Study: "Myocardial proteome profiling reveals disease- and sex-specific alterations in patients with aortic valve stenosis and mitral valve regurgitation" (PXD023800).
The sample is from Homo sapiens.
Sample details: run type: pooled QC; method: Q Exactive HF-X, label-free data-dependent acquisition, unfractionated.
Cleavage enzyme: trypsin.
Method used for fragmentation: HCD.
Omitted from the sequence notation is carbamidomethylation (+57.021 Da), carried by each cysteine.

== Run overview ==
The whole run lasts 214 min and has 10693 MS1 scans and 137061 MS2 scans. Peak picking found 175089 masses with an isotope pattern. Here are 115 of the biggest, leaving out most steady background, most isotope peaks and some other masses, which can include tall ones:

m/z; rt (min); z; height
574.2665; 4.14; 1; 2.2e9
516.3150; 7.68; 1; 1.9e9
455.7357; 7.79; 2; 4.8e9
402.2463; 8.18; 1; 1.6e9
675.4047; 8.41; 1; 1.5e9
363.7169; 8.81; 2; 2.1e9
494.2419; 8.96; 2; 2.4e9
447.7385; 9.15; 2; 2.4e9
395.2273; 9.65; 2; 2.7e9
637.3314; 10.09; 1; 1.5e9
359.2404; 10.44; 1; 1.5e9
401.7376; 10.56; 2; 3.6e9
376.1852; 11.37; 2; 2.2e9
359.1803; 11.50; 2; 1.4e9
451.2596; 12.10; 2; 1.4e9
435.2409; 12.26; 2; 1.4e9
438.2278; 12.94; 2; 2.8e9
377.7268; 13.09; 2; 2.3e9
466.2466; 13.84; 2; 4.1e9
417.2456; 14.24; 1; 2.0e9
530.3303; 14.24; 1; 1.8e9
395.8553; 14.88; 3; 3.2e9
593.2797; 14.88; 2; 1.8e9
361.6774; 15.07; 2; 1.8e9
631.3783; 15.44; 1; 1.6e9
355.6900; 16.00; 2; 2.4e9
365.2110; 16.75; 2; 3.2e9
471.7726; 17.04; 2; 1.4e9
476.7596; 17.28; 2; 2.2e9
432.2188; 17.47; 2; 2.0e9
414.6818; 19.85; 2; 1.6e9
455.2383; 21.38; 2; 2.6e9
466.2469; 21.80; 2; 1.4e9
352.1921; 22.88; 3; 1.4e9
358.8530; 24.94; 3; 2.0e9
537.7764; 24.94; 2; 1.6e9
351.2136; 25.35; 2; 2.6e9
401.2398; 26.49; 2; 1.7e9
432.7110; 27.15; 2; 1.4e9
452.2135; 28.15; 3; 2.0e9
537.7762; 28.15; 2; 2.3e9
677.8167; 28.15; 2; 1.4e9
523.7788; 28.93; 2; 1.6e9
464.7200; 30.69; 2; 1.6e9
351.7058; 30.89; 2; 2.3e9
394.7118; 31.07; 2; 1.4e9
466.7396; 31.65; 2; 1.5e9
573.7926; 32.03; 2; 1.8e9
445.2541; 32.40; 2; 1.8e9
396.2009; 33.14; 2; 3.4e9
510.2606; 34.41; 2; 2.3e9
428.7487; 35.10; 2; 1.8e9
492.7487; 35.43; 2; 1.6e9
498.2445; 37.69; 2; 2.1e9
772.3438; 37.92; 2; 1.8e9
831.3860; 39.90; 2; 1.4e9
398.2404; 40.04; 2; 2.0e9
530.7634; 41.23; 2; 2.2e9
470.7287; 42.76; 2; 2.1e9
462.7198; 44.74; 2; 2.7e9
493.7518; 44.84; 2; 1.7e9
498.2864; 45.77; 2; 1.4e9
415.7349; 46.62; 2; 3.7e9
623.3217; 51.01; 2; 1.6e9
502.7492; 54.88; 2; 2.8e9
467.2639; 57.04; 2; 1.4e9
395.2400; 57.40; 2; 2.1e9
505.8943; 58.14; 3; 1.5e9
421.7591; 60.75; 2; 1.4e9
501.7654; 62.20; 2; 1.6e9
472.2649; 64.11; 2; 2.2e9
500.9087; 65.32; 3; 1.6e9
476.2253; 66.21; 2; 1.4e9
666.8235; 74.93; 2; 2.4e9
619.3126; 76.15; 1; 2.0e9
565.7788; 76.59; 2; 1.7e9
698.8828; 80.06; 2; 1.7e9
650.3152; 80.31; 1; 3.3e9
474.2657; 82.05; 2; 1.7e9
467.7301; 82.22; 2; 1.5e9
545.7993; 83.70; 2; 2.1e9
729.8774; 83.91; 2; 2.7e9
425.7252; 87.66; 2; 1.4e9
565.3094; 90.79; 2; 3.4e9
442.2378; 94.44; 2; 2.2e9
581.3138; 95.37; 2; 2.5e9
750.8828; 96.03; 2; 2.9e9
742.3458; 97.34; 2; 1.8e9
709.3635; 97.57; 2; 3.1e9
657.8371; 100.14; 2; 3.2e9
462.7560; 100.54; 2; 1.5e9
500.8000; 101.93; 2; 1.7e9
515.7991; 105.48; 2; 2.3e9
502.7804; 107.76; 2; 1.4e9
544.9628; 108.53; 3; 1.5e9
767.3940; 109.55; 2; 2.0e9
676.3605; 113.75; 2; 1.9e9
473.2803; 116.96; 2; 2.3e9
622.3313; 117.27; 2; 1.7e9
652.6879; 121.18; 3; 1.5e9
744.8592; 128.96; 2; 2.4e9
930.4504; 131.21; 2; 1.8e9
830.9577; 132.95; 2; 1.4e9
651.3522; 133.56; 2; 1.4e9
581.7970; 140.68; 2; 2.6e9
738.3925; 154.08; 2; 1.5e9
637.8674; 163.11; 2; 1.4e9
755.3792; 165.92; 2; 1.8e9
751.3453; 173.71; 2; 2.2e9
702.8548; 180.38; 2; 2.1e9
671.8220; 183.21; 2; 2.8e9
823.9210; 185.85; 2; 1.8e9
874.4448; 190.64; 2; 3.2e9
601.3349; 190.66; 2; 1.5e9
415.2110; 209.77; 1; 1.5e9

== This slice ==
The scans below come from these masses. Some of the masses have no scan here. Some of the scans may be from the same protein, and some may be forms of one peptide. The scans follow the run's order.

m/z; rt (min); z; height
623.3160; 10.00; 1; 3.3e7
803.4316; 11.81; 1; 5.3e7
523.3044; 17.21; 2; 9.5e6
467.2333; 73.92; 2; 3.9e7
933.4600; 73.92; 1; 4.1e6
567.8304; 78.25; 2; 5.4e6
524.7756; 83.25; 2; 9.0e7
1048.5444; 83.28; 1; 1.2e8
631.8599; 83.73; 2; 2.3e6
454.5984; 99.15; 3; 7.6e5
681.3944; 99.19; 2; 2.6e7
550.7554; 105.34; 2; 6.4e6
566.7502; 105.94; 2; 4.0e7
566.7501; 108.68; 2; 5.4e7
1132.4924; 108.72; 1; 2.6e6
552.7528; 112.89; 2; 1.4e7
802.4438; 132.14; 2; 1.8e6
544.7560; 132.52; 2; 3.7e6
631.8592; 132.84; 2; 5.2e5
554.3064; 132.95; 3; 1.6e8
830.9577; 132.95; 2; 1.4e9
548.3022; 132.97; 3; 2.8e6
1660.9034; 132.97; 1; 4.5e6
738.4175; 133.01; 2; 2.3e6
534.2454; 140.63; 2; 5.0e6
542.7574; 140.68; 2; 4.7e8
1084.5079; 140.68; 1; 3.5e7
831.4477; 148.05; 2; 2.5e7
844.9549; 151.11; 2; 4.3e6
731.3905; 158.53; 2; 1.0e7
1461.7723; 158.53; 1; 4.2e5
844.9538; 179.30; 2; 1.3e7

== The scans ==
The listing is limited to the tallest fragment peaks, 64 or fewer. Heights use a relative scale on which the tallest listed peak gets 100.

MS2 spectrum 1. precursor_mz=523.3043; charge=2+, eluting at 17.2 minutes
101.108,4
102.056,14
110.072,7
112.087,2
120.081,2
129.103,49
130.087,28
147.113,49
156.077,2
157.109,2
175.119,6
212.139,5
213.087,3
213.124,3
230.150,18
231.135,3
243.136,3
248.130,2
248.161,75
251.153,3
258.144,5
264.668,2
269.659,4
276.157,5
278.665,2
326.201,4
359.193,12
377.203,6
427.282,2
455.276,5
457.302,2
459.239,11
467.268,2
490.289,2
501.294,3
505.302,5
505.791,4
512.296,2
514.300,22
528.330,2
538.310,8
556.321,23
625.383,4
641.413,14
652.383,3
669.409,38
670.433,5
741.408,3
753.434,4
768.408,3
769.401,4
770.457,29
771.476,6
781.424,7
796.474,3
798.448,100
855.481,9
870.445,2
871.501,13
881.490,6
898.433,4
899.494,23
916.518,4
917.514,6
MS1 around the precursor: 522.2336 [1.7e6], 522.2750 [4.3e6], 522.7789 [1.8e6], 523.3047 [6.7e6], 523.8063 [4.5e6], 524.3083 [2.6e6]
Explained peaks: 147.113 y1 +K; 248.161 y2 +T; 377.203 y3 +E; 490.289 y4 +L; 455.276 b4; 556.321 b5 +T; 278.665 b5(2+); 669.409 b6 +L; 798.448 b7 +E; 899.494 b8 +T; 129.103 y1-H2O; 130.087 y1-NH3; 230.150 y2-H2O; 231.135 y2-NH3; 359.193 y3-H2O; 538.310 b5-H2O; 269.659 b5-H2O(2+); 652.383 b6-NH3; 326.201 b6-H2O(2+); 781.424 b7-NH3; 881.490 b8-H2O; 427.282 a4; 641.413 a6; 770.457 a7; 871.501 a8; 514.300 parent-H2O(2+); 243.136 int(LE); 101.108 imm K; 102.056 imm E; 112.087 imm R-NH3
Match: RINATLETK (prob. 0.99)

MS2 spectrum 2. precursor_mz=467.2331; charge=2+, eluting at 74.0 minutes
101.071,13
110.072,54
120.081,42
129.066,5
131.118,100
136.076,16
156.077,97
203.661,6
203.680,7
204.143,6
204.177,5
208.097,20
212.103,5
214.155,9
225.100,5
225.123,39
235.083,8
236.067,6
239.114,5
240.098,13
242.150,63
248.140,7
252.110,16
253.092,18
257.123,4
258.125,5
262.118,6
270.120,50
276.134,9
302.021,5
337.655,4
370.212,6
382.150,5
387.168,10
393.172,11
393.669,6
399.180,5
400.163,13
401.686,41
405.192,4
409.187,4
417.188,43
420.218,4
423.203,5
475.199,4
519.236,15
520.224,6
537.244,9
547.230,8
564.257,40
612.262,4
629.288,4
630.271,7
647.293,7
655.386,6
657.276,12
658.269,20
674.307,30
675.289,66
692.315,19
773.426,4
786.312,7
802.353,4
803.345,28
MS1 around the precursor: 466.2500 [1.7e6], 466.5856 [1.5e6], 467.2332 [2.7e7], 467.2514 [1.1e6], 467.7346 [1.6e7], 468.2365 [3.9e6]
Explained peaks: 156.077 y1 +H; 270.120 y2 +N; 417.188 y3 +F; 564.257 y4 +F; 692.315 y5 +Q; 242.150 b2 +LQ; 370.212 b3 +Q; 252.110 y2-H2O; 253.092 y2-NH3; 399.180 y3-H2O; 400.163 y3-NH3; 547.230 y4-NH3; 675.289 y5-NH3; 803.345 y6-NH3; 225.123 b2-NH3; 214.155 a2; 248.140 int(QF-CO); 257.123 int(QQ); 262.118 int(FN); 276.134 int(QF); 409.187 int(FFN); 423.203 int(QFF); 537.244 int(QFFN); 101.071 imm Q; 110.072 imm H; 120.081 imm F
Match: LQQFFNH (prob. 0.99)

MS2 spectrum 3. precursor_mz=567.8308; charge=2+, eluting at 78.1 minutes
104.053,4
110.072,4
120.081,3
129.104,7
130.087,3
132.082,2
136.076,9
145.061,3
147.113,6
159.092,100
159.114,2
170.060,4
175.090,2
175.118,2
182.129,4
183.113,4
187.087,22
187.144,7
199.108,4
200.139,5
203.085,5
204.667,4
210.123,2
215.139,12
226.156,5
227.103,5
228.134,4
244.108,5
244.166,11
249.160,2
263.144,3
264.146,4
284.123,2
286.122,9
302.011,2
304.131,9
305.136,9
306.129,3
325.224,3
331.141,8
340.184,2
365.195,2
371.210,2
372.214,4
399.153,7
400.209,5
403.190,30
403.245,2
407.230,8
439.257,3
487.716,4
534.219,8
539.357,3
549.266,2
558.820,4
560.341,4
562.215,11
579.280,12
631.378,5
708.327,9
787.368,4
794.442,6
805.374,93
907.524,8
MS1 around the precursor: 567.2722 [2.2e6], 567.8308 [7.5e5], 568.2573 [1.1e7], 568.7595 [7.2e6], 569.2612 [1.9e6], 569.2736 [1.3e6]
Explained peaks: 147.113 y1 +K; 560.341 y6; 631.378 y7 +A; 794.442 y8 +Y; 907.524 y9 +I; 228.134 b2 +QV; 129.104 y1-H2O; 130.087 y1-NH3; 210.123 b2-H2O; 200.139 a2; 558.820 parent-H2O(2+); 136.076 imm Y
Match: QVIYATGALAK (prob. 0.85); anything else (prob. 0.15)

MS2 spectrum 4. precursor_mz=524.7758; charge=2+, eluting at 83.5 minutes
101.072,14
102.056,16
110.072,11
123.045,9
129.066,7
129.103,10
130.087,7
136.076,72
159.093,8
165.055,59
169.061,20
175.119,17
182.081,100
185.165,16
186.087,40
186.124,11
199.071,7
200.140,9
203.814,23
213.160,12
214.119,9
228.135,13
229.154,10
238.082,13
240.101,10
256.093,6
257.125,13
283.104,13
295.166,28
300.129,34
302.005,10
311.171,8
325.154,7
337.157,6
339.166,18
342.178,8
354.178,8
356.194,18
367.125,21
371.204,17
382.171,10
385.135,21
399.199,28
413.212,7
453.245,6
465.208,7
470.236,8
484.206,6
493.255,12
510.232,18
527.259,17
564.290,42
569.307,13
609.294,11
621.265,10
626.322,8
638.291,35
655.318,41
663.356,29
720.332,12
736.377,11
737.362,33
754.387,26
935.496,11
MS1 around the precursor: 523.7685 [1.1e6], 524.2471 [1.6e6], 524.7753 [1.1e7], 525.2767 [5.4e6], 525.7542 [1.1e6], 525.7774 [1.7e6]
Explained peaks: 182.081 y1 +Y; 295.166 y2 +I; 186.087 b2 +GQ; 300.129 b3 +N; 399.199 b4 +V; 527.259 b5 +Q; 655.318 b6 +Q; 754.387 b7 +V; 169.061 b2-NH3; 283.104 b3-NH3; 382.171 b4-NH3; 510.232 b5-NH3; 638.291 b6-NH3; 736.377 b7-H2O; 737.362 b7-NH3; 371.204 a4; 185.165 int(VI-CO); 186.124 int(NV-CO); 200.140 int(VQ-CO); 213.160 int(VI); 214.119 int(NV); 228.135 int(VQ); 257.125 int(QQ); 342.178 int(QNV); 356.194 int(VQQ); 470.236 int(QNVQ); 101.072 imm Q; 136.076 imm Y
Match: GQNVQQVIY (prob. 0.99)

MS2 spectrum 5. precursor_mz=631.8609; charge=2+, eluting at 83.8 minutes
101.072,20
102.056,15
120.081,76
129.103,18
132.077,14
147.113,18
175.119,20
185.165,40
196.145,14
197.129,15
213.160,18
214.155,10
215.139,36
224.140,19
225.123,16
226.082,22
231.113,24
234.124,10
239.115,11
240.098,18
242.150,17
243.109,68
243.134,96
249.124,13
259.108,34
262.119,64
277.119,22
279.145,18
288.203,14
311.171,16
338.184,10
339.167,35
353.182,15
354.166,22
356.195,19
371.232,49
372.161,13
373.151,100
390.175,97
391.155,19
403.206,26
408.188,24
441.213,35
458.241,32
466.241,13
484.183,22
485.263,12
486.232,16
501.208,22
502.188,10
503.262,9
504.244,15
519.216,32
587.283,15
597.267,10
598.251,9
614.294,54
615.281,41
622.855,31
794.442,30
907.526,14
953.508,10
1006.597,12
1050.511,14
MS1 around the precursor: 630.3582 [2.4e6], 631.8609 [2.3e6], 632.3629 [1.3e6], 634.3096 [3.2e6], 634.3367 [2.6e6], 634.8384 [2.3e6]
Against scan 3, this peptide measures about 128.06 Da heavier. Shared peaks include scan 3's y1, y8 and y9. Moved by the same mass: that scan's b2 to 356.195 (b3 here).
Explained peaks: 147.113 y1 +K; 794.442 y8; 907.526 y9 +I; 1006.597 y10 +V; 356.195 b3 +QQV; 129.103 y1-H2O; 239.115 b2-H2O; 240.098 b2-NH3; 338.184 b3-H2O; 339.167 b3-NH3; 101.072 a1; 622.855 parent-H2O(2+)
Match: QQVIYATGALAK (prob. 0.75); anything else (prob. 0.25)

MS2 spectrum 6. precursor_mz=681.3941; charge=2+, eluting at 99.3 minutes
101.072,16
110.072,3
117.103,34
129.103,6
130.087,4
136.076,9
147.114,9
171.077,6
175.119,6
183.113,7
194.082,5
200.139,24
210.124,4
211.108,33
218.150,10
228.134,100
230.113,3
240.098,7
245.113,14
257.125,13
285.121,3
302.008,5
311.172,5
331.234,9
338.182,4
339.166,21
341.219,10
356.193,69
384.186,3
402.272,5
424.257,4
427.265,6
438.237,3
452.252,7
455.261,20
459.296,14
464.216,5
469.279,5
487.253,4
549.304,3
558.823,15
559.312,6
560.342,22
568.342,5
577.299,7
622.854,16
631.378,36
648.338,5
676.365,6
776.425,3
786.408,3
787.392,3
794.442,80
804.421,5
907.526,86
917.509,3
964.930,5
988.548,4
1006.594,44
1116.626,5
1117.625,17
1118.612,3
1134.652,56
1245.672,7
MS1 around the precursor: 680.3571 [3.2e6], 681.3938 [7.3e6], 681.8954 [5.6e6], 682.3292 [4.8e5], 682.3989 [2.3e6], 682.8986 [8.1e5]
Compared with scan 3, this peptide measures about 227.13 Da heavier. Shared peaks include that scan's y1, y6, y7, y8 and y9. Shifted by that mass: that scan's b2 to 455.261 (b4 here).
Explained peaks: 147.114 y1 +K; 218.150 y2 +A; 331.234 y3 +L; 402.272 y4 +A; 459.296 y5 +G; 560.342 y6 +T; 631.378 y7 +A; 794.442 y8 +Y; 907.526 y9 +I; 1006.594 y10 +V; 1134.652 y11 +Q; 228.134 b2 +VQ; 356.193 b3 +Q; 455.261 b4 +V; 568.342 b5 +I; 129.103 y1-H2O; 130.087 y1-NH3; 776.425 y8-H2O; 1117.625 y11-NH3; 558.823 y11-H2O(2+); 559.312 y11-NH3(2+); 622.854 y12-H2O(2+); 210.124 b2-H2O; 211.108 b2-NH3; 338.182 b3-H2O; 339.166 b3-NH3; 438.237 b4-NH3; 200.139 a2; 427.265 a4; 230.113 int(ATG); 257.125 int(QQ); 341.219 int(QVI); 469.279 int(QQVI); 101.072 imm Q; 136.076 imm Y
Match: VQQVIYATGALAK (prob. 0.99)

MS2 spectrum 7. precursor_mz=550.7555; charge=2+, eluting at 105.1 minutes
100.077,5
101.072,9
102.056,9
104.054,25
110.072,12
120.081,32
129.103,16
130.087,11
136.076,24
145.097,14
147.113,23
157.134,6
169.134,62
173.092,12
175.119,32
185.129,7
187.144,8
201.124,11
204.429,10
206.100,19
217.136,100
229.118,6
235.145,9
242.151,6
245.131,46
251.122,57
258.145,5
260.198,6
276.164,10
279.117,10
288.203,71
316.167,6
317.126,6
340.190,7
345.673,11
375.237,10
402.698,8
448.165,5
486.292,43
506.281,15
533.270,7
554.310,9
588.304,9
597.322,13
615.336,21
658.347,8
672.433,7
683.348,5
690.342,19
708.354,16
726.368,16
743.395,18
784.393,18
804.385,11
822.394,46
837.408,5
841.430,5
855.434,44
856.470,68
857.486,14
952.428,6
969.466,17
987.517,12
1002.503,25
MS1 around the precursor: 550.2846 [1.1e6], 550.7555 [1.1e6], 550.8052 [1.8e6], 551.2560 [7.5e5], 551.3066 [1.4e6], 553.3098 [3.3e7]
Explained peaks: 175.119 y1 +R; 276.164 y2 +T; 375.237 y3 +V; 708.354 y5 +WM[+15.9949]; 822.394 y6 +N; 969.466 y7 +F; 279.117 b2 +MF; 690.342 y5-H2O; 345.673 y5-H2O(2+); 804.385 y6-H2O; 402.698 y6-H2O(2+); 952.428 y7-NH3; 251.122 a2; 448.165 int(NWM[+15.9949]); 104.054 imm M; 120.081 imm F
Match: MFNWM[+15.9949]VTR (prob. 0.95)

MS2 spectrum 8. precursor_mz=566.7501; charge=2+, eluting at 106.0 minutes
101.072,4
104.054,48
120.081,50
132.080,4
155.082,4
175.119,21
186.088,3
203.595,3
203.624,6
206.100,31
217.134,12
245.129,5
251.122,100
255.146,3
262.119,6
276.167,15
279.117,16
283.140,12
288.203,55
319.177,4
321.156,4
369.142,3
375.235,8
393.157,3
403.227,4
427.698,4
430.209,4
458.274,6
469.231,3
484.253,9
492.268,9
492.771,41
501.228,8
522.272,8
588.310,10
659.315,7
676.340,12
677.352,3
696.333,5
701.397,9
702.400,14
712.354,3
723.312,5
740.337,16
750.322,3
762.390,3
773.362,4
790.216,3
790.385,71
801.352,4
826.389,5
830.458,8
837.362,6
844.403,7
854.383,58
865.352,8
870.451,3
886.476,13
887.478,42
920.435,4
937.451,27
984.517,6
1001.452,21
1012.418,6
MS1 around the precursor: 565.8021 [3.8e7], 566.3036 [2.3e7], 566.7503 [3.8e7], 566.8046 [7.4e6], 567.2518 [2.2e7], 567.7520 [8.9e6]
Relative to scan 7, the neutral mass is about 31.99 Da heavier. Shared peaks include scan 7's b2, y1, y2 and y3. Shifted by that mass: that scan's y5 to 740.337, y6 to 854.383, y7 to 1001.452.
Explained peaks: 175.119 y1 +R; 276.167 y2 +T; 375.235 y3 +V; 522.272 y4 +M[+15.9949]; 740.337 y5 +W[+31.9898]; 854.383 y6 +N; 427.698 y6(2+); 1001.452 y7 +F; 501.228 y7(2+); 279.117 b2 +MF; 393.157 b3 +N; 458.274 y4-CH4SO; 676.340 y5-CH4SO; 723.312 y5-NH3; 790.385 y6-CH4SO; 837.362 y6-NH3; 937.451 y7-CH4SO; 469.231 y7-CH4SO(2+); 251.122 a2; 262.119 int(FN); 104.054 imm M; 120.081 imm F
Match: MFNW[+31.9898]M[+15.9949]VTR (prob. 0.90)

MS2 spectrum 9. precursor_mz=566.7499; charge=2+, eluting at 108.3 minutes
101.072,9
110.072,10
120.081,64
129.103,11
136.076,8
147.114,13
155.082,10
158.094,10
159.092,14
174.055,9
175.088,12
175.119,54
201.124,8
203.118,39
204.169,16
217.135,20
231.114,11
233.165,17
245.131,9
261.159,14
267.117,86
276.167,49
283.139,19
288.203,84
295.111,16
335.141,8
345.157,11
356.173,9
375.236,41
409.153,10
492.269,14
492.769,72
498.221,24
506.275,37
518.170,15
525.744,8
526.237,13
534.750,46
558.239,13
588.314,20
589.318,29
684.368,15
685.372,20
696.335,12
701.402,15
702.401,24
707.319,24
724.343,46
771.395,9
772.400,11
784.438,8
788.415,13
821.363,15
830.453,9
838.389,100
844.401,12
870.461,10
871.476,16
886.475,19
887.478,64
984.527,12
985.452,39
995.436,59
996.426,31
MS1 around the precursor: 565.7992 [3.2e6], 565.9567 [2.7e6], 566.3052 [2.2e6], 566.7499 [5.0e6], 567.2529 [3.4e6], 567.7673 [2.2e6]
Same precursor as scan 8, but 2 min later. A modification may sit on another residue here, which would move the fragments between the two sites. The peaks in common include scan 8's y1, y2 and y3.
Explained peaks: 175.119 y1 +R; 276.167 y2 +T; 375.236 y3 +V; 506.275 y4 +M; 724.343 y5 +W[+31.9898]; 838.389 y6 +N; 985.452 y7 +F; 295.111 b2 +M[+15.9949]F; 409.153 b3 +N; 158.094 y1-NH3; 245.131 y4-NH3(2+); 707.319 y5-NH3; 821.363 y6-NH3; 231.114 b2-CH4SO; 345.157 b3-CH4SO; 267.117 a2; 534.750 parent-CH4SO(2+); 558.239 parent-NH3(2+); 201.124 int(VT); 120.081 imm F; 159.092 imm W
Match: M[+15.9949]FNW[+31.9898]MVTR (prob. 0.90)

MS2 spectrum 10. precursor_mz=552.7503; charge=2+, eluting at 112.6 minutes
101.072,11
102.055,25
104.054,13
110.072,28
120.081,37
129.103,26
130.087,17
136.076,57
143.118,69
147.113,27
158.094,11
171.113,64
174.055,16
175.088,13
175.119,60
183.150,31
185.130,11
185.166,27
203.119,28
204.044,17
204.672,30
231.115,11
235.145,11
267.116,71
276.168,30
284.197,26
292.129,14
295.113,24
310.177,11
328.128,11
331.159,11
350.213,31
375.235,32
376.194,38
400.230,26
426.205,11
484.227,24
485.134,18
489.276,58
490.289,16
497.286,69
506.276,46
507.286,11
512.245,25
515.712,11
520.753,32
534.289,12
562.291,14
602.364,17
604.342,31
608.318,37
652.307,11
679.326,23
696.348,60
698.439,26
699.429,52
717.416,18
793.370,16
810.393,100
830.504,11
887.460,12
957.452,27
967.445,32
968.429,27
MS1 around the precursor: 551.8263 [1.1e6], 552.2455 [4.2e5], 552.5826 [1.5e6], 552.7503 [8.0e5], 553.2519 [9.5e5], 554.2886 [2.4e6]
Against scan 7, this peptide measures about 3.99 Da heavier. Recurring here: that scan's y1, y2 and y3.
Explained peaks: 175.119 y1 +R; 276.168 y2 +T; 375.235 y3 +V; 506.276 y4 +M; 696.348 y5 +W[+3.9949]; 810.393 y6 +N; 957.452 y7 +F; 295.113 b2 +M[+15.9949]F; 158.094 y1-NH3; 679.326 y5-NH3; 793.370 y6-NH3; 231.115 b2-CH4SO; 267.116 a2; 520.753 parent-CH4SO(2+); 104.054 imm M; 120.081 imm F
Match: M[+15.9949]FNW[+3.9949]MVTR (prob. 0.90)

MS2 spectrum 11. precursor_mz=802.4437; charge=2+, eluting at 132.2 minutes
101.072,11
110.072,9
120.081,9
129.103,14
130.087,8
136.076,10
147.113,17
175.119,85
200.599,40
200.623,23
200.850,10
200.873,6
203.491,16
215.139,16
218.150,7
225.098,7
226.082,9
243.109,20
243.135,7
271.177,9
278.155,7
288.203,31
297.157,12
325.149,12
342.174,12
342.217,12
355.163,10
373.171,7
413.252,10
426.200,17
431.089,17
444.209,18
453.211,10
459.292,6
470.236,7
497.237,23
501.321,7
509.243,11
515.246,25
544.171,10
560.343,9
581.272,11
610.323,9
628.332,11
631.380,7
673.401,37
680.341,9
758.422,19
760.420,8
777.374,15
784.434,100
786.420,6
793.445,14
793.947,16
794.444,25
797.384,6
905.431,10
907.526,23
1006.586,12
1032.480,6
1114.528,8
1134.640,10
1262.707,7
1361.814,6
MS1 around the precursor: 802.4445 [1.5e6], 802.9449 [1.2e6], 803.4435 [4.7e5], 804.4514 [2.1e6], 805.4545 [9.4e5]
Against scan 6, the neutral mass is about 242.10 Da heavier. The peaks in common include scan 6's y2, y5, y6, y7, y8, y9, y10 and y11. Moved by the same mass: scan 6's b2 to 470.236 (b4 here).
Explained peaks: 147.113 y1 +K; 218.150 y2 +A; 459.292 y5 +GAL; 560.343 y6 +T; 631.380 y7 +A; 794.444 y8 +Y; 907.526 y9 +I; 1006.586 y10 +V; 1134.640 y11 +Q; 1262.707 y12 +Q; 243.109 b2 +QN; 342.174 b3 +V; 470.236 b4 +Q; 129.103 y1-H2O; 130.087 y1-NH3; 225.098 b2-H2O; 226.082 b2-NH3; 325.149 b3-NH3; 453.211 b4-NH3; 581.272 b5-NH3; 680.341 b6-NH3; 101.072 a1; 793.445 parent-H2O(2+); 136.076 imm Y; 793.947 parent-H2O(2+) M+1
Match: QNVQQVIYATGALAK (prob. 0.99)

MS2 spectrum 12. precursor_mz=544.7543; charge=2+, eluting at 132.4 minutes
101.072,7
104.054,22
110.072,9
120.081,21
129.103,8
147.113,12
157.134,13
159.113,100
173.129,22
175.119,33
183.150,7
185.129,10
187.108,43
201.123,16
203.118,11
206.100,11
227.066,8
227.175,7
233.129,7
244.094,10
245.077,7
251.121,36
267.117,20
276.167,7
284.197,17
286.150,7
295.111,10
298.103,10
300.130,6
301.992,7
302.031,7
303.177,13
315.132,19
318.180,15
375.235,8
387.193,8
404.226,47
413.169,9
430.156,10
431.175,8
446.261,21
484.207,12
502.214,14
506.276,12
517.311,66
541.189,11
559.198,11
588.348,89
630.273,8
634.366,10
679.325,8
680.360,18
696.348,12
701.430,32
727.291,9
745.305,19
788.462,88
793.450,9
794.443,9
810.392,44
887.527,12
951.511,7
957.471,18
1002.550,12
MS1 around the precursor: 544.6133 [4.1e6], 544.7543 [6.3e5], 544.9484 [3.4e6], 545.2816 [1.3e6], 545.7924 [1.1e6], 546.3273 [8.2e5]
Compared with scan 10, the neutral mass is about 15.99 Da lighter. The peaks in common include that scan's y1, y2, y3, y4, y5, y6 and y7.
Explained peaks: 175.119 y1 +R; 276.167 y2 +T; 375.235 y3 +V; 506.276 y4 +M; 696.348 y5 +W[+3.9949]; 810.392 y6 +N; 957.471 y7 +F; 679.325 y5-NH3; 251.121 a2; 104.054 imm M; 120.081 imm F
Match: MFNW[+3.9949]MVTR (prob. 0.75); anything else (prob. 0.25)

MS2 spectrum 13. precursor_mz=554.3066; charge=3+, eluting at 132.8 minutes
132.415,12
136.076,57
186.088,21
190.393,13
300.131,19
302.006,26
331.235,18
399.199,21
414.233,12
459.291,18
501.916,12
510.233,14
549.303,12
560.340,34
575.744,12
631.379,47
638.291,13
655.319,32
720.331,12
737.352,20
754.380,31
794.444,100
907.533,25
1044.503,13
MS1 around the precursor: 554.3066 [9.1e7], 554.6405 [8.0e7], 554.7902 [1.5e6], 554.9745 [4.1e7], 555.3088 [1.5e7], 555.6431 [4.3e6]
Compared with scan 11, the neutral mass is about 57.03 Da heavier. The peaks in common include scan 11's y5, y6, y7, y8 and y9. Moved by the same mass: scan 11's b2 to 300.131 (b3 here), b3 to 399.199 (b4 here).
Explained peaks: 331.235 y3 +LAK; 459.291 y5 +GA; 560.340 y6 +T; 631.379 y7 +A; 794.444 y8 +Y; 907.533 y9 +I; 186.088 b2 +GQ; 300.131 b3 +N; 399.199 b4 +V; 655.319 b6 +QQ; 754.380 b7 +V; 510.233 b5-NH3; 638.291 b6-NH3; 737.352 b7-NH3; 136.076 imm Y
Match: GQNVQQVIYATGALAK (prob. 0.99)

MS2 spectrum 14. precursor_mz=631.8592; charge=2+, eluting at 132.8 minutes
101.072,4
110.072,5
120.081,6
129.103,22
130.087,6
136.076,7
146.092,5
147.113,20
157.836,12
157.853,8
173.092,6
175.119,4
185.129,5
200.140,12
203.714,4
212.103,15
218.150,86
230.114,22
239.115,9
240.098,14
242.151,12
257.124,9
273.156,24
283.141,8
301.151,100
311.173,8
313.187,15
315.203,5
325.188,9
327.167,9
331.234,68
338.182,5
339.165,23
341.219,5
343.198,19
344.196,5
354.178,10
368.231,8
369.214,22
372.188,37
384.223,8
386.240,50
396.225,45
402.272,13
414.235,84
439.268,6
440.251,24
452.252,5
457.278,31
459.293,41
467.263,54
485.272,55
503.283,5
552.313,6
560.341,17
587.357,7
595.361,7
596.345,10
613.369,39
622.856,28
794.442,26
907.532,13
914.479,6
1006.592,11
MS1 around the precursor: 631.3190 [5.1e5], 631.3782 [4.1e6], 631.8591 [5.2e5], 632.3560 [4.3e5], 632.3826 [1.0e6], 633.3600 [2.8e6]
Relative to scan 6, this peptide measures about 99.07 Da lighter. Recurring here: that scan's y2, y3, y4, y5, y6, y8, y9 and y10. Shifted by that mass: that scan's b3 to 257.124 (b2 here).
Explained peaks: 147.113 y1 +K; 218.150 y2 +A; 331.234 y3 +L; 402.272 y4 +A; 459.293 y5 +G; 560.341 y6 +T; 794.442 y8 +YA; 907.532 y9 +I; 1006.592 y10 +V; 257.124 b2 +QQ; 129.103 y1-H2O; 130.087 y1-NH3; 200.140 y2-H2O; 613.369 y7-H2O; 239.115 b2-H2O; 240.098 b2-NH3; 338.182 b3-H2O; 339.165 b3-NH3; 452.252 b4-NH3; 914.479 b9-H2O; 101.072 a1; 622.856 parent-H2O(2+); 212.103 int(ATG-H2O); 230.114 int(ATG); 242.151 int(GAL); 301.151 int(ATGA); 313.187 int(GALA); 341.219 int(QVI); 343.198 int(TGAL); 136.076 imm Y
Match: QQVIYATGALAK (prob. 0.99)

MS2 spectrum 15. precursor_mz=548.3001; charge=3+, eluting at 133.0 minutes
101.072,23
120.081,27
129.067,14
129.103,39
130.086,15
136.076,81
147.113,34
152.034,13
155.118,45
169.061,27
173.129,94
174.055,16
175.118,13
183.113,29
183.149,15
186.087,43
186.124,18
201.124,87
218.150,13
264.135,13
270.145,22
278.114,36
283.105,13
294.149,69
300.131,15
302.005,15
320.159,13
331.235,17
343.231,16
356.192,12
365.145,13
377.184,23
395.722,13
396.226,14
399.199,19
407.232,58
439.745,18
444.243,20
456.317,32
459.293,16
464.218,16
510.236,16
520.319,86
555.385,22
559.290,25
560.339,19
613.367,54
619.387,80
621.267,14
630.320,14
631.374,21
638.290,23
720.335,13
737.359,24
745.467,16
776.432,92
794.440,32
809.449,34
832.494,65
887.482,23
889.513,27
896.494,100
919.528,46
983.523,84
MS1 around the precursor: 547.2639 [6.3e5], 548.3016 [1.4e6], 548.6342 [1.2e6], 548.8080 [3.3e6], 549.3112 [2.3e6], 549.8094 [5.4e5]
Explained peaks: no ion series assigned
Match: unassigned

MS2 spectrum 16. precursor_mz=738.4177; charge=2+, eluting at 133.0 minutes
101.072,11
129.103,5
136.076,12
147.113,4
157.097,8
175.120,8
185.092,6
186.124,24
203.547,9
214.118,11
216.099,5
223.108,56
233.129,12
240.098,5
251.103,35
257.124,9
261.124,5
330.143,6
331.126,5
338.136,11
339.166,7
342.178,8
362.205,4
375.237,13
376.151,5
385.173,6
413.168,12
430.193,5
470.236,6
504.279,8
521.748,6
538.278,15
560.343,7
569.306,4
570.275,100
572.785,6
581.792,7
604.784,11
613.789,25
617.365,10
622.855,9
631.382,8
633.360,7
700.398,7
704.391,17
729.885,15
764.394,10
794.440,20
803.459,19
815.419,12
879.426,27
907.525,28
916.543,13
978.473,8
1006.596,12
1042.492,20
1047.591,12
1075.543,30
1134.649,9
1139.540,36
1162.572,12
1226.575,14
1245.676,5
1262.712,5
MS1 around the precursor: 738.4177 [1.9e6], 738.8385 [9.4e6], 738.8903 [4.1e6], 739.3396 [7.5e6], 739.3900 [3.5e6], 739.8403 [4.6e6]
Compared with scan 6, the neutral mass is about 114.05 Da heavier. Shared peaks include scan 6's y1, y6, y7, y8, y9, y10 and y11. Shifted by that mass: scan 6's b2 to 342.178 (b3 here), b3 to 470.236 (b4 here), b4 to 569.306 (b5 here).
Explained peaks: 147.113 y1 +K; 560.343 y6; 631.382 y7 +A; 794.440 y8 +Y; 907.525 y9 +I; 1006.596 y10 +V; 1134.649 y11 +Q; 1262.712 y12 +Q; 214.118 b2 +NV; 342.178 b3 +Q; 470.236 b4 +Q; 569.306 b5 +V; 129.103 y1-H2O; 1245.676 y12-NH3; 622.855 y12-H2O(2+); 186.124 a2; 504.279 int(QVIY); 101.072 imm Q; 136.076 imm Y
Match: NVQQVIYATGALAK (prob. 0.99)

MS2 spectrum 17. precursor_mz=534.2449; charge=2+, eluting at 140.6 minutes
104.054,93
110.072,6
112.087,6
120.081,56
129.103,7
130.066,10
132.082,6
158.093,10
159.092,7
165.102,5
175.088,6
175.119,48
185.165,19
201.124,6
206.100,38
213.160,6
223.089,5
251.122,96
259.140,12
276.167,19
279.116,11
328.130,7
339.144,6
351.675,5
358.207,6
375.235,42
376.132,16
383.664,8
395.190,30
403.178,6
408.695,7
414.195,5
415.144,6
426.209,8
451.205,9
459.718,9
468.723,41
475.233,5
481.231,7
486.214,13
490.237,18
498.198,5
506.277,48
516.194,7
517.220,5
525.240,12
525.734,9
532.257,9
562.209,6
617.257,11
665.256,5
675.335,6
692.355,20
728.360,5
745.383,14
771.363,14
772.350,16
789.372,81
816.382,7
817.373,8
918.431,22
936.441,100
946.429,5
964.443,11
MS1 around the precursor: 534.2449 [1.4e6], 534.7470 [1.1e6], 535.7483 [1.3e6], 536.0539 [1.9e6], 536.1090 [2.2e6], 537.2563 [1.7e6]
Against scan 7, this peptide measures about 33.02 Da lighter. The peaks in common include scan 7's b2, y1, y2 and y3. Shifted by that mass: that scan's y6 to 789.372, y7 to 936.441.
Explained peaks: 175.119 y1 +R; 276.167 y2 +T; 375.235 y3 +V; 506.277 y4 +M; 692.355 y5 +W; 789.372 y6 +N[-17.0265]; 395.190 y6(2+); 936.441 y7 +F; 468.723 y7(2+); 279.116 b2 +MF; 376.132 b3 +N[-17.0265]; 562.209 b4 +W; 158.093 y1-NH3; 259.140 y2-NH3; 358.207 y3-NH3; 675.335 y5-NH3; 771.363 y6-H2O; 772.350 y6-NH3; 918.431 y7-H2O; 459.718 y7-H2O(2+); 251.122 a2; 525.240 parent-H2O(2+); 525.734 parent-NH3(2+); 201.124 int(VT); 415.144 int(N[-17.0265]WM); 104.054 imm M; 112.087 imm R-NH3; 120.081 imm F; 159.092 imm W
Match: MFN[-17.0265]WMVTR (prob. 0.90)

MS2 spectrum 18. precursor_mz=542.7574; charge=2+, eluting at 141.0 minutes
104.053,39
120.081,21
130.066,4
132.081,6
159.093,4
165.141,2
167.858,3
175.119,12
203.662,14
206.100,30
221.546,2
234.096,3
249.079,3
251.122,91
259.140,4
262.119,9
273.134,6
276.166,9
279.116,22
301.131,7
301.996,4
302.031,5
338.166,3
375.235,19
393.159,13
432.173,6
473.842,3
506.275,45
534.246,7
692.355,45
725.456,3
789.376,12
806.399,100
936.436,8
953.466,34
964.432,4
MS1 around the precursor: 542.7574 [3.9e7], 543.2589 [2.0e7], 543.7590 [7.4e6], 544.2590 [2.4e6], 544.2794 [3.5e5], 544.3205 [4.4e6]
Against scan 7, this peptide measures about 16.00 Da lighter. Shared peaks include scan 7's b2, y1, y2 and y3. Shifted by that mass: that scan's y5 to 692.355, y6 to 806.399, y7 to 953.466.
Explained peaks: 175.119 y1 +R; 276.166 y2 +T; 375.235 y3 +V; 506.275 y4 +M; 692.355 y5 +W; 806.399 y6 +N; 953.466 y7 +F; 279.116 b2 +MF; 393.159 b3 +N; 259.140 y2-NH3; 338.166 y5-NH3(2+); 789.376 y6-NH3; 936.436 y7-NH3; 251.122 a2; 534.246 parent-NH3(2+); 262.119 int(FN); 273.134 int(NW-CO); 301.131 int(NW); 432.173 int(NWM); 104.053 imm M; 120.081 imm F; 159.093 imm W
Match: MFNWMVTR (prob. 0.99)

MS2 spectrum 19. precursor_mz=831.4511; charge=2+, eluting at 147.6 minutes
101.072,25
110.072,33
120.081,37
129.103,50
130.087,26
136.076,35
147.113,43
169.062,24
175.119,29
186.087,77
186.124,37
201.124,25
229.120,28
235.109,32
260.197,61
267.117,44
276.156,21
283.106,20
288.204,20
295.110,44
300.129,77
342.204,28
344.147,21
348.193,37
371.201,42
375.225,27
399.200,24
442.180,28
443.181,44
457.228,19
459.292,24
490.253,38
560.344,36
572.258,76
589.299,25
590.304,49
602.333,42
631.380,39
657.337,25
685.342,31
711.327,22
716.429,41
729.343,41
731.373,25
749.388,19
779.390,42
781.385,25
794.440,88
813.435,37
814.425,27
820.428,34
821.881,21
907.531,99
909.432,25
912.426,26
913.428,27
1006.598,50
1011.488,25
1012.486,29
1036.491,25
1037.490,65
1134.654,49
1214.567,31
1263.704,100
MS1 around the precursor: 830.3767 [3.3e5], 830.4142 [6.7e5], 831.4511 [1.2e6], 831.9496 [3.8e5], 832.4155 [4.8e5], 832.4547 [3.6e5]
Against scan 13, the neutral mass is about 0.99 Da heavier. Recurring here: scan 13's b2, b3, b4, y5, y6, y7, y8 and y9.
Explained peaks: 147.113 y1 +K; 459.292 y5; 560.344 y6 +T; 631.380 y7 +A; 794.440 y8 +Y; 907.531 y9 +I; 1006.598 y10 +V; 1134.654 y11 +Q; 1263.704 y12 +Q[+0.9840]; 186.087 b2 +GQ; 300.129 b3 +N; 399.200 b4 +V; 129.103 y1-H2O; 130.087 y1-NH3; 201.124 y2-NH3; 169.062 b2-NH3; 283.106 b3-NH3; 348.193 int(IYA); 101.072 imm Q; 136.076 imm Y
Match: GQNVQ[+0.9840]QVIYATGALAK (prob. 0.95)

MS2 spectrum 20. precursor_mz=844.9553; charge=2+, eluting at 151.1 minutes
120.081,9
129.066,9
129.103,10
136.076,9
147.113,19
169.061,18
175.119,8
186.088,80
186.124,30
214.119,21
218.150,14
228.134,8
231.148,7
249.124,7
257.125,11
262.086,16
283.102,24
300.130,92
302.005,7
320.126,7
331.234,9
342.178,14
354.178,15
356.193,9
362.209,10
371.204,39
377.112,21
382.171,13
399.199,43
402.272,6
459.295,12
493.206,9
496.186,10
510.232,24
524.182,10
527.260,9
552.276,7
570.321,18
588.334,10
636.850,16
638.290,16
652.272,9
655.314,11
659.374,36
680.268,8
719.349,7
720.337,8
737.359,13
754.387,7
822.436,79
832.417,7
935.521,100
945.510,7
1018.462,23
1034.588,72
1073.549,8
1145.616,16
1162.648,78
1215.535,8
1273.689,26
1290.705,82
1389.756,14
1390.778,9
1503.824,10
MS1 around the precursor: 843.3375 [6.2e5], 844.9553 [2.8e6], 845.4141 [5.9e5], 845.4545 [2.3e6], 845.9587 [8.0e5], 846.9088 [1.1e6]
Relative to scan 13, this peptide measures about 28.00 Da heavier. Shared peaks include that scan's b2, b3, b4, b6, b7, y3 and y5. Moved by the same mass: scan 13's y6 to 588.334, y7 to 659.374, y8 to 822.436, y9 to 935.521.
Explained peaks: 147.113 y1 +K; 218.150 y2 +A; 331.234 y3 +L; 402.272 y4 +A; 459.295 y5 +G; 588.334 y6 +T[+27.9949]; 659.374 y7 +A; 822.436 y8 +Y; 935.521 y9 +I; 1034.588 y10 +V; 1162.648 y11 +Q; 1290.705 y12 +Q; 1503.824 y14 +NV; 186.088 b2 +GQ; 300.130 b3 +N; 399.199 b4 +V; 527.260 b5 +Q; 655.314 b6 +Q; 754.387 b7 +V; 129.103 y1-H2O; 570.321 y6-H2O; 1145.616 y11-NH3; 1273.689 y12-NH3; 636.850 y12-H2O(2+); 169.061 b2-NH3; 283.102 b3-NH3; 382.171 b4-NH3; 510.232 b5-NH3; 638.290 b6-NH3; 737.359 b7-NH3; 371.204 a4; 129.066 int(GA); 186.124 int(NV-CO); 214.119 int(NV); 228.134 int(VQ); 257.125 int(QQ); 342.178 int(QNV); 356.193 int(VQQ); 136.076 imm Y
Match: GQNVQQVIYAT[+27.9949]GALAK (prob. 0.90)

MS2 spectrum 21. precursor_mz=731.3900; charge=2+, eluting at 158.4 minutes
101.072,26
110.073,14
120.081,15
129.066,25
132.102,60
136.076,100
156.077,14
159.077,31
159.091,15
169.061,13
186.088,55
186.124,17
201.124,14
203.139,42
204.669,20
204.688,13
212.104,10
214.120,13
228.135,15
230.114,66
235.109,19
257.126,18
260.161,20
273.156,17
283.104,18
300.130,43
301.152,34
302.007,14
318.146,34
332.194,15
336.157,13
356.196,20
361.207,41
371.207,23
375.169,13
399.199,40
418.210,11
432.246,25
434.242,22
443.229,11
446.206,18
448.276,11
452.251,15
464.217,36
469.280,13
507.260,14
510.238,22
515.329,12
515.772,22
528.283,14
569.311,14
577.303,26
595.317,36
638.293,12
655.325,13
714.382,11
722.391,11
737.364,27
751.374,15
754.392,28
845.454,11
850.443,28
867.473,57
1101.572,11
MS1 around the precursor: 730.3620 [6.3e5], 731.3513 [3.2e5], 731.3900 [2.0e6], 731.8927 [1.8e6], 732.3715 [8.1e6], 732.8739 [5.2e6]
Against scan 13, the neutral mass is about 199.13 Da lighter. Shared peaks include scan 13's b2, b3, b4, b6 and b7. Shifted by that mass: that scan's y3 to 132.102 (y1 here), y5 to 260.161 (y3 here), y6 to 361.207 (y4 here), y7 to 432.246 (y5 here), y8 to 595.317 (y6 here).
Explained peaks: 132.102 y1 +L; 203.139 y2 +A; 260.161 y3 +G; 361.207 y4 +T; 432.246 y5 +A; 595.317 y6 +Y; 186.088 b2 +GQ; 300.130 b3 +N; 399.199 b4 +V; 655.325 b6 +QQ; 754.392 b7 +V; 867.473 b8 +I; 1101.572 b10 +YA; 577.303 y6-H2O; 169.061 b2-NH3; 283.104 b3-NH3; 510.238 b5-NH3; 638.293 b6-NH3; 737.364 b7-NH3; 850.443 b8-NH3; 371.207 a4; 722.391 parent-H2O(2+); 129.066 int(GA); 159.077 int(TG); 186.124 int(NV-CO); 212.104 int(ATG-H2O); 214.120 int(NV); 228.135 int(VQ); 230.114 int(ATG); 235.109 int(YA); 257.126 int(QQ); 301.152 int(ATGA); 318.146 int(YAT-H2O); 336.157 int(YAT); 356.196 int(VQQ); 469.280 int(QQVI); 101.072 imm Q; 136.076 imm Y
Match: GQNVQQVIYATGAL (prob. 0.99)

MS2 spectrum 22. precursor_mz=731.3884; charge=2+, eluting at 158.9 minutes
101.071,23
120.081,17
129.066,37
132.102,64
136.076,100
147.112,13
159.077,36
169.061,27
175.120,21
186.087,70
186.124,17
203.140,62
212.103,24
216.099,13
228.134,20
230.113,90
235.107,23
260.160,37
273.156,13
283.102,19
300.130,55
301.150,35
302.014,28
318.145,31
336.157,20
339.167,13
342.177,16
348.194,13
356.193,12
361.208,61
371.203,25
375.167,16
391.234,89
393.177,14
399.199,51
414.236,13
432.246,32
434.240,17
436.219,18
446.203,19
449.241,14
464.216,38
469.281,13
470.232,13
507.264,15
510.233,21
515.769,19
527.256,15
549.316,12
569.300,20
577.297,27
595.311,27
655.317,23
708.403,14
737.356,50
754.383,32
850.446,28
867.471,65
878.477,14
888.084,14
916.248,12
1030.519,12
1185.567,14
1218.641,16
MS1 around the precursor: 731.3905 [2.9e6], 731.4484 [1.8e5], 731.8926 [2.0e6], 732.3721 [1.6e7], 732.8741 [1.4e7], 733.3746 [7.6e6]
Same precursor as scan 21. The peaks in common include that scan's b7, b8, y1, y2, y3, y4, y5 and y6.
Explained peaks: 132.102 y1 +L; 203.140 y2 +A; 260.160 y3 +G; 361.208 y4 +T; 432.246 y5 +A; 595.311 y6 +Y; 186.087 b2 +GQ; 300.130 b3 +N; 399.199 b4 +V; 527.256 b5 +Q; 655.317 b6 +Q; 754.383 b7 +V; 867.471 b8 +I; 414.236 y5-H2O; 577.297 y6-H2O; 169.061 b2-NH3; 283.102 b3-NH3; 510.233 b5-NH3; 737.356 b7-NH3; 850.446 b8-NH3; 371.203 a4; 129.066 int(GA); 159.077 int(TG); 212.103 int(ATG-H2O); 228.134 int(VQ); 230.113 int(ATG); 235.107 int(YA); 301.150 int(ATGA); 318.145 int(YAT-H2O); 336.157 int(YAT); 342.177 int(QNV); 348.194 int(IYA); 356.193 int(VQQ); 393.177 int(YATG); 449.241 int(IYAT); 469.281 int(QQVI); 101.071 imm Q; 136.076 imm Y
Match: GQNVQQVIYATGAL (prob. 0.99)

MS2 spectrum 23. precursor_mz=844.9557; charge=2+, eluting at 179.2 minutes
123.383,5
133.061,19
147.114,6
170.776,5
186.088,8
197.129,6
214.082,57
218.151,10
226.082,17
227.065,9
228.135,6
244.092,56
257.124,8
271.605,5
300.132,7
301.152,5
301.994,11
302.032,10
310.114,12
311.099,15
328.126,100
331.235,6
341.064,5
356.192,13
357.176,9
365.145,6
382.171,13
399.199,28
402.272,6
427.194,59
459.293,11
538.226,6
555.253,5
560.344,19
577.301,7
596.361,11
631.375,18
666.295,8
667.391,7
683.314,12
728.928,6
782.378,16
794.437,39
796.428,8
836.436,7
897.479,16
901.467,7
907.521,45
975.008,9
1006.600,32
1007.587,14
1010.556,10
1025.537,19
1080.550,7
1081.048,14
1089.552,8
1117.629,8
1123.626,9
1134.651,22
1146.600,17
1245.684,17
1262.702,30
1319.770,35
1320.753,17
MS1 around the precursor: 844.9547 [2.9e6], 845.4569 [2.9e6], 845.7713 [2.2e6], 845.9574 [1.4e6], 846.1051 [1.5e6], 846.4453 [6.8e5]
The same precursor as scan 20, but 28 min later. A modification may sit on another residue here, which would move the fragments between the two sites. Recurring here: that scan's y1, y2, y3, y4 and y5.
Explained peaks: 147.114 y1 +K; 218.151 y2 +A; 331.235 y3 +L; 402.272 y4 +A; 459.293 y5 +G; 560.344 y6 +T; 631.375 y7 +A; 794.437 y8 +Y; 907.521 y9 +I; 1006.600 y10 +V; 1134.651 y11 +Q; 1262.702 y12 +Q; 214.082 b2 +[+27.9949]-GQ; 328.126 b3 +N; 427.194 b4 +V; 555.253 b5 +Q; 683.314 b6 +Q; 782.378 b7 +V; 1117.629 y11-NH3; 1245.684 y12-NH3; 310.114 b3-H2O; 311.099 b3-NH3; 538.226 b5-NH3; 186.088 a2; 300.132 a3; 399.199 a4; 836.436 parent-NH3(2+); 228.135 int(VQ); 257.124 int(QQ); 301.152 int(ATGA); 356.192 int(VQQ)
Match: [+27.9949]-GQNVQQVIYATGALAK (prob. 0.85); anything else (prob. 0.15)

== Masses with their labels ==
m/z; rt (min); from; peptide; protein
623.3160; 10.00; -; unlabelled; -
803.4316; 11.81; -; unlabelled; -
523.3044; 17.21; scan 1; RINATLETK; MYH7 (or a close relative)
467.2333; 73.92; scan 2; LQQFFNH; MYH7 (or a close relative)
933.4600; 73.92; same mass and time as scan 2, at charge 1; LQQFFNH; MYH7 (or a close relative)
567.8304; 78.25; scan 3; QVIYATGALAK; MYH7
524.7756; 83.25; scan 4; GQNVQQVIY; MYH7
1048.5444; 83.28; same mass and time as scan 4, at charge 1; GQNVQQVIY; MYH7
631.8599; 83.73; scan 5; QQVIYATGALAK (uncertain); MYH7, if the peptide is right
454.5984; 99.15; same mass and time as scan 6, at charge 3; VQQVIYATGALAK; MYH7
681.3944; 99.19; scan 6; VQQVIYATGALAK; MYH7
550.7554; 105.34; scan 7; MFNWM[+15.9949]VTR; MYH7 (or a close relative)
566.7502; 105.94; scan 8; MFNW[+31.9898]M[+15.9949]VTR; MYH7 (or a close relative)
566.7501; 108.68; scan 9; M[+15.9949]FNW[+31.9898]MVTR; MYH7 (or a close relative)
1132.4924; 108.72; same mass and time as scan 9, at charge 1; M[+15.9949]FNW[+31.9898]MVTR; MYH7 (or a close relative)
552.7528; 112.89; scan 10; M[+15.9949]FNW[+3.9949]MVTR; MYH7 (or a close relative)
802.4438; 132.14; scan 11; QNVQQVIYATGALAK; MYH7
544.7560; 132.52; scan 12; MFNW[+3.9949]MVTR (uncertain); MYH7 (or a close relative), if the peptide is right
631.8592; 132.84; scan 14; QQVIYATGALAK; MYH7
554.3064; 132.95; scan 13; GQNVQQVIYATGALAK; MYH7
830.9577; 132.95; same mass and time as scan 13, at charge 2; GQNVQQVIYATGALAK; MYH7
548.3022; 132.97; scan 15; unlabelled; -
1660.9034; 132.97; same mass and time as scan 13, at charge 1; GQNVQQVIYATGALAK; MYH7
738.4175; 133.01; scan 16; NVQQVIYATGALAK; MYH7
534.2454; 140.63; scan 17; MFN[-17.0265]WMVTR; MYH7 (or a close relative)
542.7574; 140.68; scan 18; MFNWMVTR; MYH7 (or a close relative)
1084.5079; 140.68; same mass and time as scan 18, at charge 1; MFNWMVTR; MYH7 (or a close relative)
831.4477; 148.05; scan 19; GQNVQ[+0.9840]QVIYATGALAK; MYH7
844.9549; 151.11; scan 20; GQNVQQVIYAT[+27.9949]GALAK; MYH7
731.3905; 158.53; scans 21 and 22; GQNVQQVIYATGAL; MYH7
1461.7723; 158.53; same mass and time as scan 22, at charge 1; GQNVQQVIYATGAL; MYH7
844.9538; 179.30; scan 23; [+27.9949]-GQNVQQVIYATGALAK; MYH7

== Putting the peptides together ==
- Scans 1, 2, 3, 4, 6, 7, 8, 9, 10, 11, 13, 14, 16, 17, 18, 19, 20, 21, 22 and 23: 11 peptides of Myosin-7 (MYH7, P12883). These scans cover residues 414-429, 435-450 and 485-491 of its 1935 residues. 3 of the peptides could also come from a close relative. Scans 5 and 12 may belong here too.